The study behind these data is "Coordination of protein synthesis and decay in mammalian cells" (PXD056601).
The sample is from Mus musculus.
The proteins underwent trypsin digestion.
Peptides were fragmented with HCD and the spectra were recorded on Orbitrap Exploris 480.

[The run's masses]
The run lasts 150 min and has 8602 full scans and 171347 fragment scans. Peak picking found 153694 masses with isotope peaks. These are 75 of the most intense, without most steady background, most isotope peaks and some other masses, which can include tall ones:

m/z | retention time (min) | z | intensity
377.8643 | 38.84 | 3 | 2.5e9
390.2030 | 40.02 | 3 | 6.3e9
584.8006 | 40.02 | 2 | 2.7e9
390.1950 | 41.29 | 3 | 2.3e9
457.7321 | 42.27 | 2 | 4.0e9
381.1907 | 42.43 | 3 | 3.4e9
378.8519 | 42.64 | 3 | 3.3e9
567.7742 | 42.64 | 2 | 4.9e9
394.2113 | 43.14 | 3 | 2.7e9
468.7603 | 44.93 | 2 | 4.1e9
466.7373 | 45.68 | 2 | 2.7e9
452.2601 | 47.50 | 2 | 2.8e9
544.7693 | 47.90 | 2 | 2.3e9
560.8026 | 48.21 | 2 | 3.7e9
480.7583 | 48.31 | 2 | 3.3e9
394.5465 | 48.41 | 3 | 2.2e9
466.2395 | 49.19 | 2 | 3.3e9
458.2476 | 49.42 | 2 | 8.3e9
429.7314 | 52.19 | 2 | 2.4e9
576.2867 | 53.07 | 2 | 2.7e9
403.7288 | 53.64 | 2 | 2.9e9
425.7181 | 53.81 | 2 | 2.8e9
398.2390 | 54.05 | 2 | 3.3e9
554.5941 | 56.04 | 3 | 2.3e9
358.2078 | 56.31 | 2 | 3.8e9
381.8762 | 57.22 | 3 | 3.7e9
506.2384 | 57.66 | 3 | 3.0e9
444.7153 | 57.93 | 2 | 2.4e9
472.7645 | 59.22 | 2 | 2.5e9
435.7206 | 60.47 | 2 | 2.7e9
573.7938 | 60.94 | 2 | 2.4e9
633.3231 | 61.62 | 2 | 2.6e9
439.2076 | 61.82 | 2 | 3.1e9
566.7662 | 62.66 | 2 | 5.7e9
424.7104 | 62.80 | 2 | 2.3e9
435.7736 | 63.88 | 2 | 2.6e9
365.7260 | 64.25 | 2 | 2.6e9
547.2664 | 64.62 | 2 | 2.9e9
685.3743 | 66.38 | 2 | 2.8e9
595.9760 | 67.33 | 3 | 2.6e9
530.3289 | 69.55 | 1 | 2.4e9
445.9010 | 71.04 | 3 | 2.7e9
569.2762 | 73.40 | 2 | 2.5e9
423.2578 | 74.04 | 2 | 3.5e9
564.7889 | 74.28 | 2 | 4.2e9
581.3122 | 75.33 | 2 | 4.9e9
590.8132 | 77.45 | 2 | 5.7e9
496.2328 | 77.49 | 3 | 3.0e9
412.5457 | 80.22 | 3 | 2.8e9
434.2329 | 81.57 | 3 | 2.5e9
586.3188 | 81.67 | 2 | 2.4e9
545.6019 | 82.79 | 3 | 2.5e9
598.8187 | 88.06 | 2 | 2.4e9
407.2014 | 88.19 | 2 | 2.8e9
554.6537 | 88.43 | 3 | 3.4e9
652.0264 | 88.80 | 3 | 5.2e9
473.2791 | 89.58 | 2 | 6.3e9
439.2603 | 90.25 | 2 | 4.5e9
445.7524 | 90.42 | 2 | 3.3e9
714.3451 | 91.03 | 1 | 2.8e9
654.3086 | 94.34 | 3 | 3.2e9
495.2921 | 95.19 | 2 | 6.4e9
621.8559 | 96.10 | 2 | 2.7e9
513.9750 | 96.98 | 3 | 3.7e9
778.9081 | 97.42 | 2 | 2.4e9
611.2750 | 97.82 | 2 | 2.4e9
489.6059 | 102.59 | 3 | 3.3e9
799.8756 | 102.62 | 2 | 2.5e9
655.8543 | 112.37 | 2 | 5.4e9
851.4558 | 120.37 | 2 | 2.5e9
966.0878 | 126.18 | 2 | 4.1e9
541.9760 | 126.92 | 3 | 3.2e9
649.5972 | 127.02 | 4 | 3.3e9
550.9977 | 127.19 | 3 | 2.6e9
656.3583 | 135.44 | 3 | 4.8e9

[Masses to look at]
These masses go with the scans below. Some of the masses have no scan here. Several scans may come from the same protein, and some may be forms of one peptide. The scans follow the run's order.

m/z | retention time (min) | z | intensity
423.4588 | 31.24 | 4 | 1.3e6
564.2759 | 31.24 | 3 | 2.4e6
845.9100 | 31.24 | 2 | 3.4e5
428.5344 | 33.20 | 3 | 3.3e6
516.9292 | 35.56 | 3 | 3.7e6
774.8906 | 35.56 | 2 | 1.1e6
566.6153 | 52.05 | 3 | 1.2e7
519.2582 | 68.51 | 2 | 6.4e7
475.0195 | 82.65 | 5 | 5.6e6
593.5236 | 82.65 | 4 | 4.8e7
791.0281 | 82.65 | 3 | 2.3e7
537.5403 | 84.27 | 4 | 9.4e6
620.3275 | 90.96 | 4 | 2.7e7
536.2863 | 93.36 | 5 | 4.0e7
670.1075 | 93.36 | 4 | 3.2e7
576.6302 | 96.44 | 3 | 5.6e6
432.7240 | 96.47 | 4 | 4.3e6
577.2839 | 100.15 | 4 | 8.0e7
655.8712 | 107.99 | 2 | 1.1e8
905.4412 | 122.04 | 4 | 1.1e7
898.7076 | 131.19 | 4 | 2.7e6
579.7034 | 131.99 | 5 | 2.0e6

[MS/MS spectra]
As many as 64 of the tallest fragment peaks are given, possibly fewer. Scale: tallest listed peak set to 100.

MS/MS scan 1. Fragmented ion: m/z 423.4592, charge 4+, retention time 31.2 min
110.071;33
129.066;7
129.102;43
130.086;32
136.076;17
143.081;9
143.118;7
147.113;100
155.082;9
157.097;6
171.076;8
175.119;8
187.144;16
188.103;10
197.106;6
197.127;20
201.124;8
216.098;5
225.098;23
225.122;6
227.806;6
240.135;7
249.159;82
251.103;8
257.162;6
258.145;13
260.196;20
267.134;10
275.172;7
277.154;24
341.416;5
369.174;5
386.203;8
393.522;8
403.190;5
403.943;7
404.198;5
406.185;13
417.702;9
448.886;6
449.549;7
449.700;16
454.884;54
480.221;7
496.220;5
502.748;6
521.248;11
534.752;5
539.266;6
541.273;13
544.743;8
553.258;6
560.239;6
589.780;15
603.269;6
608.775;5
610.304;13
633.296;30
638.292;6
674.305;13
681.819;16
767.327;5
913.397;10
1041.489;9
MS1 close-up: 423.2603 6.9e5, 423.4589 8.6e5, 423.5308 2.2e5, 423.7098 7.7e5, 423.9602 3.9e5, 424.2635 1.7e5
Fragment annotation: y1 147.113 | y2 275.172 | y4 541.273 | y7 913.397 | y8 1041.489 | y8^2 521.248 | y9^2 589.780 | y9^3 393.522 | y10^2 633.296 | y11^2 681.819 | y11^3 454.884 | y11^4 341.416 | b2 216.098 | y1-H2O 129.102 | y1-NH3 130.086 | y2-H2O 257.162 | y2-NH3 258.145 | y3-H2O 386.203 | y5-H2O 638.292 | y6-NH3 767.327 | a2 188.103 | SH internal 225.098 | immonium H 110.071
Putative peptide: NTLPSHKEQDHEQK (99%)
From: Polymerase (RNA) I polypeptide D (Polr1d, Q9D1M1)

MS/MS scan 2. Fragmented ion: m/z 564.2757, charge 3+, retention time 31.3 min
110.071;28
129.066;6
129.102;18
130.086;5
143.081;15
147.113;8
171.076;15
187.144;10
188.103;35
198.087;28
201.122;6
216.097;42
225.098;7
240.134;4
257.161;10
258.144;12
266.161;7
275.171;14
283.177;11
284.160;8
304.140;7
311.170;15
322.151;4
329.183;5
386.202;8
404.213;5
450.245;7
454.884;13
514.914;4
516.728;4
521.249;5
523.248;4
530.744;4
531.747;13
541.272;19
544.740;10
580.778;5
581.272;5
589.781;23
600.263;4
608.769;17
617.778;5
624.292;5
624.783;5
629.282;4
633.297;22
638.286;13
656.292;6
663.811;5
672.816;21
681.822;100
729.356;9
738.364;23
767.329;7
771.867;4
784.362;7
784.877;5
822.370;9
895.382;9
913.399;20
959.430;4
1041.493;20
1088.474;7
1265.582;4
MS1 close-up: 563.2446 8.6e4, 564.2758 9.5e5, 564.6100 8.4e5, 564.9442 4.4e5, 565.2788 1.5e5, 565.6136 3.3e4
Same neutral mass as scan 1, at another charge and at about the same time. The peaks in common include that scan's y4, y7, y8, y8^2, y9^2, y10^2, y11^2 and y11^3.
Fragment annotation: y1 147.113 | y2 275.171 | y3 404.213 | y4 541.272 | y5 656.292 | y6 784.362 | y7 913.399 | y8 1041.493 | y8^2 521.249 | y9^2 589.781 | y10 1265.582 | y10^2 633.297 | y11^2 681.822 | y11^3 454.884 | y12^2 738.364 | b2 216.097 | b3 329.183 | y1-H2O 129.102 | y1-NH3 130.086 | y2-H2O 257.161 | y2-NH3 258.144 | y3-H2O 386.202 | y5-H2O 638.286 | y6-NH3 767.329 | y7-H2O 895.382 | y9-H2O^2 580.778 | y9-NH3^2 581.272 | y10-H2O^2 624.292 | y10-NH3^2 624.783 | y11-H2O^2 672.816 | y12-H2O^2 729.356 | b2-H2O 198.087 | b3-H2O 311.170 | a2 188.103 | SH internal 225.098 | HK internal 266.161 | PSH-H2O internal 304.140 | PSH internal 322.151 | PSHK internal 450.245 | immonium H 110.071
Putative peptide: NTLPSHKEQDHEQK (99%)
From: Polymerase (RNA) I polypeptide D (Polr1d, Q9D1M1)

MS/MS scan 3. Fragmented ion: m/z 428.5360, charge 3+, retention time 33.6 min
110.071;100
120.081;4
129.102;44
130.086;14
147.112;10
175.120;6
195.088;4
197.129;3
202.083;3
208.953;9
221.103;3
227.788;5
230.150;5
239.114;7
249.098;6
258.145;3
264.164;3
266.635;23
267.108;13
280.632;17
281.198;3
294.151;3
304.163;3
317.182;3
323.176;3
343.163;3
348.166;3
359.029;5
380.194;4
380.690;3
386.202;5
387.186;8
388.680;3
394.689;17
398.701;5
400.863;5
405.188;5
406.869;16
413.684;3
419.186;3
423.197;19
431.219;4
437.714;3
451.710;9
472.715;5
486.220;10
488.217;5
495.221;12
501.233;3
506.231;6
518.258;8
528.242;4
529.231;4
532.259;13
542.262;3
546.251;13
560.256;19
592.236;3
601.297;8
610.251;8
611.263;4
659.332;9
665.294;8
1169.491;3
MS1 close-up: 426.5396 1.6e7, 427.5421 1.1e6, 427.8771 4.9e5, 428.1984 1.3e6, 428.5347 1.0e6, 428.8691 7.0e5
Fragment annotation: none made
Putative peptide: no confident match

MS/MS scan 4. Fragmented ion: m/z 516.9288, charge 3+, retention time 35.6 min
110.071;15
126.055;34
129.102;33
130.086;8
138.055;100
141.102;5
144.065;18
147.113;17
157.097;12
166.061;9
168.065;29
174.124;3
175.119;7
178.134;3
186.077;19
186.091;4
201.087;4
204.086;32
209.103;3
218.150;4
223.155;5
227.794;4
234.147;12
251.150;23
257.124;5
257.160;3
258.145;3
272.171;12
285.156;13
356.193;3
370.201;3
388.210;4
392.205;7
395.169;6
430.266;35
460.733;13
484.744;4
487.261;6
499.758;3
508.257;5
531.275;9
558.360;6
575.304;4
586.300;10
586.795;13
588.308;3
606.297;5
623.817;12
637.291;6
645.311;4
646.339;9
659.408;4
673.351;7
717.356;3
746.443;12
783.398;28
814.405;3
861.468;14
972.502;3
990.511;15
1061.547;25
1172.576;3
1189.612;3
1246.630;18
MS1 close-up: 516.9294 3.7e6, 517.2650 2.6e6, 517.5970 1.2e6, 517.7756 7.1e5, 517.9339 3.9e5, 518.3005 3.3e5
Fragment annotation: y1 147.113 | y2 234.147 | y4 430.266 | y5 558.360 | y6 659.408 | y7 746.443 | y8 861.468 | y9 990.511 | y10 1061.547 | y10^2 531.275 | y11 1189.612 | y12 1246.630 | y12^2 623.817 | b2 157.097 | b3 285.156 | b4 356.193 | y1-NH3 130.086 | y9-H2O 972.502 | y11-NH3 1172.576 | y11-H2O^2 586.300 | y11-NH3^2 586.795 | a2 129.102 | a3 257.160 | ox HexNAc fragment 138.055 | ox HexNAc fragment 144.065 | ox HexNAc-2H2O 168.065 | ox HexNAc-H2O 186.077 | ox HexNAc 204.086 | Y0^2 673.351 | AE internal 201.087 | GQA internal 257.124
Putative peptide: VGQAEDSTKPVSK + O-linked sugar of composition HexNAc1 (+203.079 Da) (site open) (90%)
From: Nuclear pore complex protein Nup214 (Nup214, Q80U93)

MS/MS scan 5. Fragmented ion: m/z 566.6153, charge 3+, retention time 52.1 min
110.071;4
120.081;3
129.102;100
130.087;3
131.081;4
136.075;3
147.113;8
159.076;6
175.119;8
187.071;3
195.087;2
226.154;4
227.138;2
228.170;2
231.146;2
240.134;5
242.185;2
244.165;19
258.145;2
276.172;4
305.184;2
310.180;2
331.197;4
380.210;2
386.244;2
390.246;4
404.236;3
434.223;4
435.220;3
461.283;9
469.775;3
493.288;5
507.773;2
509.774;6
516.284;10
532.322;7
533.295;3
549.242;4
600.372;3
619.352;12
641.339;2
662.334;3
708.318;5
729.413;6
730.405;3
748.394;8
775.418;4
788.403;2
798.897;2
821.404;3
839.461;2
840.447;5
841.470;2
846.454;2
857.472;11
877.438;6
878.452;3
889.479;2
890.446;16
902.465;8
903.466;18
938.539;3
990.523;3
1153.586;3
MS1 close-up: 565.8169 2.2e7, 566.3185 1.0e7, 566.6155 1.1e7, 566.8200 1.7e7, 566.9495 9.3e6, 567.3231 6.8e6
Fragment annotation: y1 175.119 | y3 390.246 | y4 461.283 | y4^2 231.146 | y5 532.322 | y6 619.352 | y6^2 310.180 | y7 748.394 | y8 877.438 | y9 990.523 | y10 1153.586 | y11^2 641.339 | y14^2 798.897 | b2 159.076 | b6 708.318 | b7 821.404 | a2 131.081 | immonium Y 136.075
Putative peptide: TGEEKYIEESAASKR (99%)
From: Mitochondrial proton/calcium exchanger protein (Letm1, Q9Z2I0)

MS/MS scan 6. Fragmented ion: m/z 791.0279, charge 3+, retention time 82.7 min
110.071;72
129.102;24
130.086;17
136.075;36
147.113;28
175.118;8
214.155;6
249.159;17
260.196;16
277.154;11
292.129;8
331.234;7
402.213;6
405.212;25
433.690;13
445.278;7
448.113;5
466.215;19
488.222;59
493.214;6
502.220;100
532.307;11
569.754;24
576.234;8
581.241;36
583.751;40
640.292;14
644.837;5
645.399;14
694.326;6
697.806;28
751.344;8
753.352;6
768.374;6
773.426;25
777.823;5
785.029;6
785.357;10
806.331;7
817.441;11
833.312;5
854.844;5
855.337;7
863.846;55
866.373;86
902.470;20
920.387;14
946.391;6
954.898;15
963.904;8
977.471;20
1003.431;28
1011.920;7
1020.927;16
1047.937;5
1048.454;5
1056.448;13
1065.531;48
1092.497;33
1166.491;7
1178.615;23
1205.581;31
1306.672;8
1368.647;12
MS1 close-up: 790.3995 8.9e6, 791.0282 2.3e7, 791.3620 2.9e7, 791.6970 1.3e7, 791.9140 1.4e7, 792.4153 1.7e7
Fragment annotation: y1 147.113 | y2 260.196 | y3 331.234 | y4 445.278 | y5 532.307 | y8 817.441 | y9 977.471 | y10 1092.497 | y11 1205.581 | y12 1368.647 | y13^2 753.352 | b4 466.215 | b5 581.241 | b6 694.326 | b7 751.344 | b8 866.373 | b8^2 433.690 | b9 1003.431 | b9^2 502.220 | b10 1166.491 | b10^2 583.751 | b11^2 640.292 | b12^2 697.806 | b13^2 777.823 | b14^2 806.331 | b15^2 863.846 | b16^2 920.387 | b17^2 963.904 | b18^2 1020.927 | b19^2 1056.448 | y1-H2O 129.102 | y1-NH3 130.086 | b9-H2O^2 493.214 | b15-H2O^2 854.844 | b15-NH3^2 855.337 | b17-H2O^2 954.898 | b18-H2O^2 1011.920 | b19-NH3^2 1047.937 | parent-H2O^3 785.029 | parent-NH3^3 785.357 | DC(cam)GD internal 448.113 | immonium H 110.071 | immonium Y 136.075
Putative peptide: RGHDDLGDHYLDC(cam)GDLSNALK (99%)
From: COP9 signalosome complex subunit 1 (Gps1, Q99LD4)
Likely interfering peptide: IYQIYEGTAQIQR (2+), giving y1 175.118 | b2 277.154 | b3 405.212 | y7 773.426 | y8 902.470 | y9 1065.531 | y10 1178.615 | y11 1306.672

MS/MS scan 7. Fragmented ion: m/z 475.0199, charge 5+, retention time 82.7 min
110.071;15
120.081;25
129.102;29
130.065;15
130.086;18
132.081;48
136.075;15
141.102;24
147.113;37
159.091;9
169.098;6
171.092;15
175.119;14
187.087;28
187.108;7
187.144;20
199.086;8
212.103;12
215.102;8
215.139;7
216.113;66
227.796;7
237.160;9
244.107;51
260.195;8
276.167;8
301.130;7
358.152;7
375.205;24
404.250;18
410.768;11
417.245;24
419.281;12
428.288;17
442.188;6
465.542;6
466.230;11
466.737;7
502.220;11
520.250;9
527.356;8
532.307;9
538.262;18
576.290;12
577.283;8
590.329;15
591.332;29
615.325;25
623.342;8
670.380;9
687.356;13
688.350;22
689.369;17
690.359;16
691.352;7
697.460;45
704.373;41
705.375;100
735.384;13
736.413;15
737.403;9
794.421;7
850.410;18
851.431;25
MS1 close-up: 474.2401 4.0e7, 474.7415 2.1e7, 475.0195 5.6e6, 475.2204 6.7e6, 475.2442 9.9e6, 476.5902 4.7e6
Same neutral mass as scan 6, at another charge and at about the same time. Recurring here: scan 6's b9^2, y1, y2 and y5.
Fragment annotation: y1 147.113 | y2 260.195 | y5 532.307 | b9^2 502.220 | b12^3 465.542 | y1-H2O 129.102 | y1-NH3 130.086 | immonium H 110.071 | immonium Y 136.075
Putative peptide: RGHDDLGDHYLDC(cam)GDLSNALK (90%)
From: COP9 signalosome complex subunit 1 (Gps1, Q99LD4)

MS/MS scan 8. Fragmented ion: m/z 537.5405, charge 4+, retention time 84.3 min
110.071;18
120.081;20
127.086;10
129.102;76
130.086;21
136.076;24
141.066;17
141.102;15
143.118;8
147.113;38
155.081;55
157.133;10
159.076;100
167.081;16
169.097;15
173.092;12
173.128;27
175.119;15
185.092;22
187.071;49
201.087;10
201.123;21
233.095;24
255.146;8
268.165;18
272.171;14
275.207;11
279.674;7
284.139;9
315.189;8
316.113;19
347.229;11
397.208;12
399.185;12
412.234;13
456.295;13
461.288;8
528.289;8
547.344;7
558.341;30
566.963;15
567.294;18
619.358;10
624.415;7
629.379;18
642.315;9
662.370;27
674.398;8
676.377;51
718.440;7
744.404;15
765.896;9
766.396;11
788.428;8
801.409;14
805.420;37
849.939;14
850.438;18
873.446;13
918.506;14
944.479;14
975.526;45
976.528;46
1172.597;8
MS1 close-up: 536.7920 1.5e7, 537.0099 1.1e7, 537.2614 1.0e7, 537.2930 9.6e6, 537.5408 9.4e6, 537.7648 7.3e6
Fragment annotation: y1 147.113 | y3 347.229 | y5 547.344 | y6 662.370 | b2 201.123 | y1-H2O 129.102 | y1-NH3 130.086 | a2 173.128
Putative peptide: SIKADDKLISEEGVDSLTVK (90%)
From: Mitochondrial proton/calcium exchanger protein (Letm1, Q9Z2I0)

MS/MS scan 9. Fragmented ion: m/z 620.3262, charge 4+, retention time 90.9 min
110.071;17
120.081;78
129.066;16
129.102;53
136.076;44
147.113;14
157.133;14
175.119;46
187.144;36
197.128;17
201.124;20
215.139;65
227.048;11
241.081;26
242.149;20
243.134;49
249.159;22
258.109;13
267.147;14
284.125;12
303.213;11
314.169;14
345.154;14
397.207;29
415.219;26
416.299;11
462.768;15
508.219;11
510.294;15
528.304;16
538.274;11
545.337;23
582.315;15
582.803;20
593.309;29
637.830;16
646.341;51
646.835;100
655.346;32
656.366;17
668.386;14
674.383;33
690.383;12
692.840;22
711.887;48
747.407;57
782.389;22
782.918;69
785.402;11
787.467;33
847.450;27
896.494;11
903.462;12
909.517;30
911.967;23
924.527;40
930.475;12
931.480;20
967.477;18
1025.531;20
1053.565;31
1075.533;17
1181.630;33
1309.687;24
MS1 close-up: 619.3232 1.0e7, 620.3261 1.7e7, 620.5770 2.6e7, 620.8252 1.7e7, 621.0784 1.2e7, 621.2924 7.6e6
Fragment annotation: y1 175.119 | y2 303.213 | y3 416.299 | y4 545.337 | y5 674.383 | y6 787.467 | y7 924.527 | y7^2 462.768 | y8 1053.565 | y9 1181.630 | y10 1309.687 | y10^2 655.346 | y11^2 711.887 | y12^2 747.407 | y13^2 782.918 | y14^2 847.450 | y15^2 911.967 | b2 243.134 | b3 314.169 | b4 415.219 | b5 528.304 | b6 656.366 | b7 785.402 | b17^2 967.477 | y9-H2O^2 582.315 | y9-NH3^2 582.803 | y10-H2O^2 646.341 | y10-NH3^2 646.835 | y15-NH3^2 903.462 | b4-H2O 397.207 | b5-H2O 510.294 | a2 215.139 | LQ internal 242.149 | QE internal 258.109 | immonium H 110.071
Putative peptide: LEATLQEEAAIQQEHLEELKR (99%)
From: Mitochondrial proton/calcium exchanger protein (Letm1, Q9Z2I0)

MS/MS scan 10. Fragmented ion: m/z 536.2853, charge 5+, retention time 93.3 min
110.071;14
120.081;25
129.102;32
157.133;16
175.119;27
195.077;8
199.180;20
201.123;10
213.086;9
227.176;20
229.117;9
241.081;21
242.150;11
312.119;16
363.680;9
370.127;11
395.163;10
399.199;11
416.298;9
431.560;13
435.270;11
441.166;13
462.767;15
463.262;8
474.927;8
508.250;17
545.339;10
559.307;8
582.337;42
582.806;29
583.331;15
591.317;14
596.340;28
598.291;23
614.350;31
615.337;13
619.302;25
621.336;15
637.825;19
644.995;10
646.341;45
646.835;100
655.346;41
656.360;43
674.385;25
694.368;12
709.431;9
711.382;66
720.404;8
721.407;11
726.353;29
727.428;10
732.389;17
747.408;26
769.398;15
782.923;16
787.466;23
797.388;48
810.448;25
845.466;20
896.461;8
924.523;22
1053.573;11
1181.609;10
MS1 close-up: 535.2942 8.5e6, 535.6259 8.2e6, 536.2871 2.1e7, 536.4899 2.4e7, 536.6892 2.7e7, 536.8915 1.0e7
Compared with scan 9, this peptide measures about 199.11 Da heavier. Recurring here: that scan's y5, y6, y7, y7^2, y8, y10^2, y12^2 and y13^2. Shifted by that mass: that scan's b5 to 727.428 (b7 here).
Fragment annotation: y1 175.119 | y3 416.298 | y4 545.339 | y5 674.385 | y6 787.466 | y7 924.523 | y7^2 462.767 | y8 1053.573 | y9^2 591.317 | y10^2 655.346 | y11^3 474.927 | y12^2 747.408 | y13^2 782.923 | b6 614.350 | b7 727.428 | y9-NH3^2 582.806 | y10-H2O^2 646.341 | y10-NH3^2 646.835 | b6-H2O 596.340 | b7-H2O 709.431 | LQ internal 242.150 | QEHL internal 508.250 | immonium H 110.071
Putative peptide: AKLEATLQEEAAIQQEHLEELKR (90%)
From: Mitochondrial proton/calcium exchanger protein (Letm1, Q9Z2I0)
Likely interfering peptide: RPQTDQAVEFFIR (3+), giving y3 435.270 | y4 582.337 | b5 598.291 | y5 711.382 | b6 726.353 | b7 797.388 | y6 810.448 | b8 896.461

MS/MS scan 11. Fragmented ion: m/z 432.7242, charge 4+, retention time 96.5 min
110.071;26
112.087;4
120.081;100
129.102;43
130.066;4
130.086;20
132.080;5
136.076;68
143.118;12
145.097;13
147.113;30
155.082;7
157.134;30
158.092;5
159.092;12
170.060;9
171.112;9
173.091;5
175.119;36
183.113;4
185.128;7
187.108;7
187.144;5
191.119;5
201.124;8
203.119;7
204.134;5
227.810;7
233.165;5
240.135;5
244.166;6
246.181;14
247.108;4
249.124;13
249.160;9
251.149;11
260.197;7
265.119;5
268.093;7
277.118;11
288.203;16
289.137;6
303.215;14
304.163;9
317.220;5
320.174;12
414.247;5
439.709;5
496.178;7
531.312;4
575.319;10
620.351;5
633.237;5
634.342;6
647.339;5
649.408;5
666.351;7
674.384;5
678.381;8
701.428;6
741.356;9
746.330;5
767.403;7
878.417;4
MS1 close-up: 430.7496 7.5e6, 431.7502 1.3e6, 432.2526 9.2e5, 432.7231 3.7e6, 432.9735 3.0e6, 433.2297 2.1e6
Fragment annotation: y1 147.113 | y2 246.181 | y6 741.356 | y7 878.417 | y7^2 439.709 | b2 185.128 | y1-H2O 129.102 | y1-NH3 130.086 | a2 157.134 | FE-CO internal 249.124 | LH internal 251.149 | FE internal 277.118 | HEND internal 496.178 | immonium H 110.071 | immonium F 120.081 | immonium Y 136.076
Putative peptide: ALFEYILHHENDVK (90%)
From: Tetratricopeptide repeat protein 8 (Ttc8, Q8VD72)

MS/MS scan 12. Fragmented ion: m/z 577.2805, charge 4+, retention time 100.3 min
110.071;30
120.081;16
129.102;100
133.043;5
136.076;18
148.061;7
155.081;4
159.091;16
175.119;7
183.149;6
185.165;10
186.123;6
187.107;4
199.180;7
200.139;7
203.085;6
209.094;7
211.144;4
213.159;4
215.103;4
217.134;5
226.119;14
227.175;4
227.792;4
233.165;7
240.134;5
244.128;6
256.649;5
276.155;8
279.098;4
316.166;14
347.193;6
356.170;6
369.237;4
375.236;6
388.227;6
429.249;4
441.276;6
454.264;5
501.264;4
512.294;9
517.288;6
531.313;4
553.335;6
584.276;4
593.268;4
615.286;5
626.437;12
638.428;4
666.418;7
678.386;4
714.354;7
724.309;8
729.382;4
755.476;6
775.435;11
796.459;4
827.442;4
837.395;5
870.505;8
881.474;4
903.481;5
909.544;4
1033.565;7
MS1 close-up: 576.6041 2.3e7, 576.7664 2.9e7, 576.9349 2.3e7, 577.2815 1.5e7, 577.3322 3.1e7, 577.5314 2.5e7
Fragment annotation: y1 175.119 | y5 626.437 | y6 755.476 | y7 870.505 | y8 1033.565 | y8^2 517.288 | y3-NH3^2 200.139 | y6-H2O^2 369.237 | a2 233.165 | immonium H 110.071 | immonium F 120.081 | immonium C(cam) 133.043 | immonium Y 136.076 | immonium W 159.091
Putative peptide: LFHEDGEC(cam)WVYDEPLLKR (90%)
From: Oxysterol-binding protein-related protein 9 (Osbpl9, A2A8Z1)
Likely interfering peptide: MALLMAEMSR (2+), giving b2 203.085 | b3 316.166 | y5 593.268 | y6 724.309 | y7 837.395

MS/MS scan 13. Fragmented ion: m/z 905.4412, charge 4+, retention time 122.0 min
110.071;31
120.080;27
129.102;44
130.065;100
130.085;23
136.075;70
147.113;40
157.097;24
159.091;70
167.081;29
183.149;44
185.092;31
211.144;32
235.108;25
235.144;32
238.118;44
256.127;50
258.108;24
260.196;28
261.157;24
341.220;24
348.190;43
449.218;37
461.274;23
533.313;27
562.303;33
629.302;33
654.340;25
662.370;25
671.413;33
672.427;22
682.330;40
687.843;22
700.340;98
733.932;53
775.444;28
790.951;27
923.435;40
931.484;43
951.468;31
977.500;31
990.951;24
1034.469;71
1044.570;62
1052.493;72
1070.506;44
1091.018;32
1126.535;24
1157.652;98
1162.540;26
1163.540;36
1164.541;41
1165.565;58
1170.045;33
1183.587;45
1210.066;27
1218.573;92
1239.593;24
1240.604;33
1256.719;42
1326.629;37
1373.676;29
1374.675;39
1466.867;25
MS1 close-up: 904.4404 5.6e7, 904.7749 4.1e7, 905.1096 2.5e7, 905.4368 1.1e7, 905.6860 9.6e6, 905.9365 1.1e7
Fragment annotation: y1 147.113 | y2 260.196 | y4 533.313 | y6 775.444 | y8 977.500 | y10 1239.593 | y11 1326.629 | y17^2 990.951 | y18^2 1034.469 | y19^2 1091.018 | y20^2 1126.535 | y21^2 1170.045 | y22^2 1218.573 | b5 629.302 | b6 700.340 | b9 1070.506 | b10 1183.587 | y1-H2O 129.102 | y1-NH3 130.085 | y22-NH3^2 1210.066 | b6-H2O 682.330 | b9-H2O 1052.493 | b10-H2O 1165.565 | PS-CO internal 157.097 | PS-H2O internal 167.081 | LP-CO internal 183.149 | PS internal 185.092 | LP internal 211.144 | SF internal 235.108 | PSA-H2O internal 238.118 | PSA internal 256.127 | immonium H 110.071 | immonium F 120.080 | immonium Y 136.075 | immonium W 159.091 | y10 M+1 1240.604
Putative peptide: LYNHTAPWSLPSALSTQSNSHSFDSDLEC(cam)LLK (90%)
From: Nuclear pore complex protein Nup214 (Nup214, Q80U93)
Likely interfering peptide: YVWLVYEQEQPLSC(cam)DEPILSNK (3+), giving y2 261.157 | y3 348.190 | b3 449.218 | y4 461.274 | b4 562.303 | y6 671.413 | y10 1162.540

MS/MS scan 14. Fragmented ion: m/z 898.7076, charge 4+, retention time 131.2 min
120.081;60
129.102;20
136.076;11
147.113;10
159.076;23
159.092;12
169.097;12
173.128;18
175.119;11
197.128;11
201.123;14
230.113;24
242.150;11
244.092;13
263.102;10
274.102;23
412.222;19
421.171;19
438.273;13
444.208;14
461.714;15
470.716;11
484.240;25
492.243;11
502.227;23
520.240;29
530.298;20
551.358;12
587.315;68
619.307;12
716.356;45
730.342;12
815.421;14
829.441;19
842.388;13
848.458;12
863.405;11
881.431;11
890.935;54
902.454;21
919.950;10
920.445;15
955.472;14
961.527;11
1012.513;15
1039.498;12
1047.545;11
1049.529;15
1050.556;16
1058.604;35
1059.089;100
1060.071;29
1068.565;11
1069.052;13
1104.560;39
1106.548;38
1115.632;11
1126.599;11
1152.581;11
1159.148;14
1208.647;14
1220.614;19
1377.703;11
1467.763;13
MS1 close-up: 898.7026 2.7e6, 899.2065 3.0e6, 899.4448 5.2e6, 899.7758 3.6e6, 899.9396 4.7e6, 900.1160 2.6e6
Fragment annotation: y1 147.113 | y8 842.388 | y9 955.472 | y10 1068.565 | y22^2 1220.614 | b8^2 470.716 | b9 1039.498 | b10 1152.581 | y1-H2O 129.102 | b8-H2O^2 461.714 | immonium F 120.081
Putative peptide: IHC(cam)SVQNTVIPEDFSIADKIQQILTSTGFSDK (60%)
From: Dimethyladenosine transferase (Dimt1, Q9D0D4), if the peptide is right
Likely interfering peptide: SADFVVEAIGDDVGTLGFSVEGPSQAK (3+), giving b2 159.076 | b3 274.102 | b4 421.171 | b5 520.240 | y6 587.315 | b6 619.307 | y7 716.356 | y8 815.421 | y9 902.454 | y10 1049.529 | y11 1106.548 | y14 1377.703

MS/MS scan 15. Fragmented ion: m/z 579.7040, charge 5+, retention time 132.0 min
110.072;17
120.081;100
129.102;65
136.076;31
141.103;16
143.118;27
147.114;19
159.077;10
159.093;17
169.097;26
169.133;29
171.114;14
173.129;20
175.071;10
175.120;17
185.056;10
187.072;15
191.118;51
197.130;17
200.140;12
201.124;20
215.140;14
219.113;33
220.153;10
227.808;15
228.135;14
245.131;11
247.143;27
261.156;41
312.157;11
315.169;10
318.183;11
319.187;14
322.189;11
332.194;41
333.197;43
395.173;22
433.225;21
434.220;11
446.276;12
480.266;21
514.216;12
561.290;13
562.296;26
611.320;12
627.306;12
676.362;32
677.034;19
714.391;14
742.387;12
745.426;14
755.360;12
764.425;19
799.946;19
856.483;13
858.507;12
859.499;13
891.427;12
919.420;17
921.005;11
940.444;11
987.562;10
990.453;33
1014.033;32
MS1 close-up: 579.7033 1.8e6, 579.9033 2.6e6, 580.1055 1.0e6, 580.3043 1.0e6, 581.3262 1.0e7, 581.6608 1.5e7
Fragment annotation: y1 175.120 | y6 745.426 | y7 858.507 | y8 987.562 | y12^2 764.425 | y13^2 799.946 | y14^2 856.483 | y15^2 921.005 | y17^2 1014.033 | y17^3 676.362 | b5 514.216 | b6 627.306 | b8 755.360 | b2-H2O 185.056 | a2 175.071 | GIG internal 228.135 | DPV internal 312.157 | IAH internal 322.189 | immonium H 110.072 | immonium F 120.081
Putative peptide: DSDPVLAGIGEEIAHFQKELEELKAR (90%)
From: Nuclear pore complex protein Nup214 (Nup214, Q80U93)

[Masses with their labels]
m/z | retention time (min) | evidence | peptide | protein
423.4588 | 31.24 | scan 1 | NTLPSHKEQDHEQK | Polr1d
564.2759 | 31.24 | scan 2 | NTLPSHKEQDHEQK | Polr1d
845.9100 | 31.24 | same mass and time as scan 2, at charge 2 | NTLPSHKEQDHEQK | Polr1d
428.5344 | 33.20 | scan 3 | unknown | -
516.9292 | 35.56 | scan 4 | VGQAEDSTKPVSK + O-linked sugar of composition HexNAc1 (+203.079 Da) (site open) | Nup214
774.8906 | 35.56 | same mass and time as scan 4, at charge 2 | VGQAEDSTKPVSK plus O-linked sugar of composition HexNAc1 (+203.079 Da), site not determined | Nup214
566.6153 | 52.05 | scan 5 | TGEEKYIEESAASKR | Letm1
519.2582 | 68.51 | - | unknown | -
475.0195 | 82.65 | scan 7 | RGHDDLGDHYLDC(cam)GDLSNALK | Gps1
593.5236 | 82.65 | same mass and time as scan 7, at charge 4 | RGHDDLGDHYLDC(cam)GDLSNALK | Gps1
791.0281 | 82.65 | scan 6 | RGHDDLGDHYLDC(cam)GDLSNALK | Gps1
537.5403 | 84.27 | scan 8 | SIKADDKLISEEGVDSLTVK | Letm1
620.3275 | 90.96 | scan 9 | LEATLQEEAAIQQEHLEELKR | Letm1
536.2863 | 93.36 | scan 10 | AKLEATLQEEAAIQQEHLEELKR | Letm1
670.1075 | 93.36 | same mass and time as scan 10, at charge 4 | AKLEATLQEEAAIQQEHLEELKR | Letm1
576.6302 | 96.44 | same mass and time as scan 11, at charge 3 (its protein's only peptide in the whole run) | ALFEYILHHENDVK | Ttc8 (rests on one peptide)
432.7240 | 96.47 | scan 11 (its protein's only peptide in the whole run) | ALFEYILHHENDVK | Ttc8 (rests on one peptide)
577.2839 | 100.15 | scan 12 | LFHEDGEC(cam)WVYDEPLLKR | Osbpl9
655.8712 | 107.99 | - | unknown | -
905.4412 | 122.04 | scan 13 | LYNHTAPWSLPSALSTQSNSHSFDSDLEC(cam)LLK | Nup214
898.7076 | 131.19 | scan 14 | IHC(cam)SVQNTVIPEDFSIADKIQQILTSTGFSDK (uncertain) | Dimt1, if the peptide is right
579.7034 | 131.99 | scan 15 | DSDPVLAGIGEEIAHFQKELEELKAR | Nup214

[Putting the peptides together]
- Scans 4, 13 and 15: 3 peptides of Nuclear pore complex protein Nup214 (Nup214, Q80U93). These scans cover residues 692-717, 881-912 and 1351-1363 of its 2085 residues.
- Scans 5, 8, 9 and 10: 4 peptides of Mitochondrial proton/calcium exchanger protein (Letm1, Q9Z2I0). These scans cover residues 353-372, 463-485 and 592-606 of its 738 residues.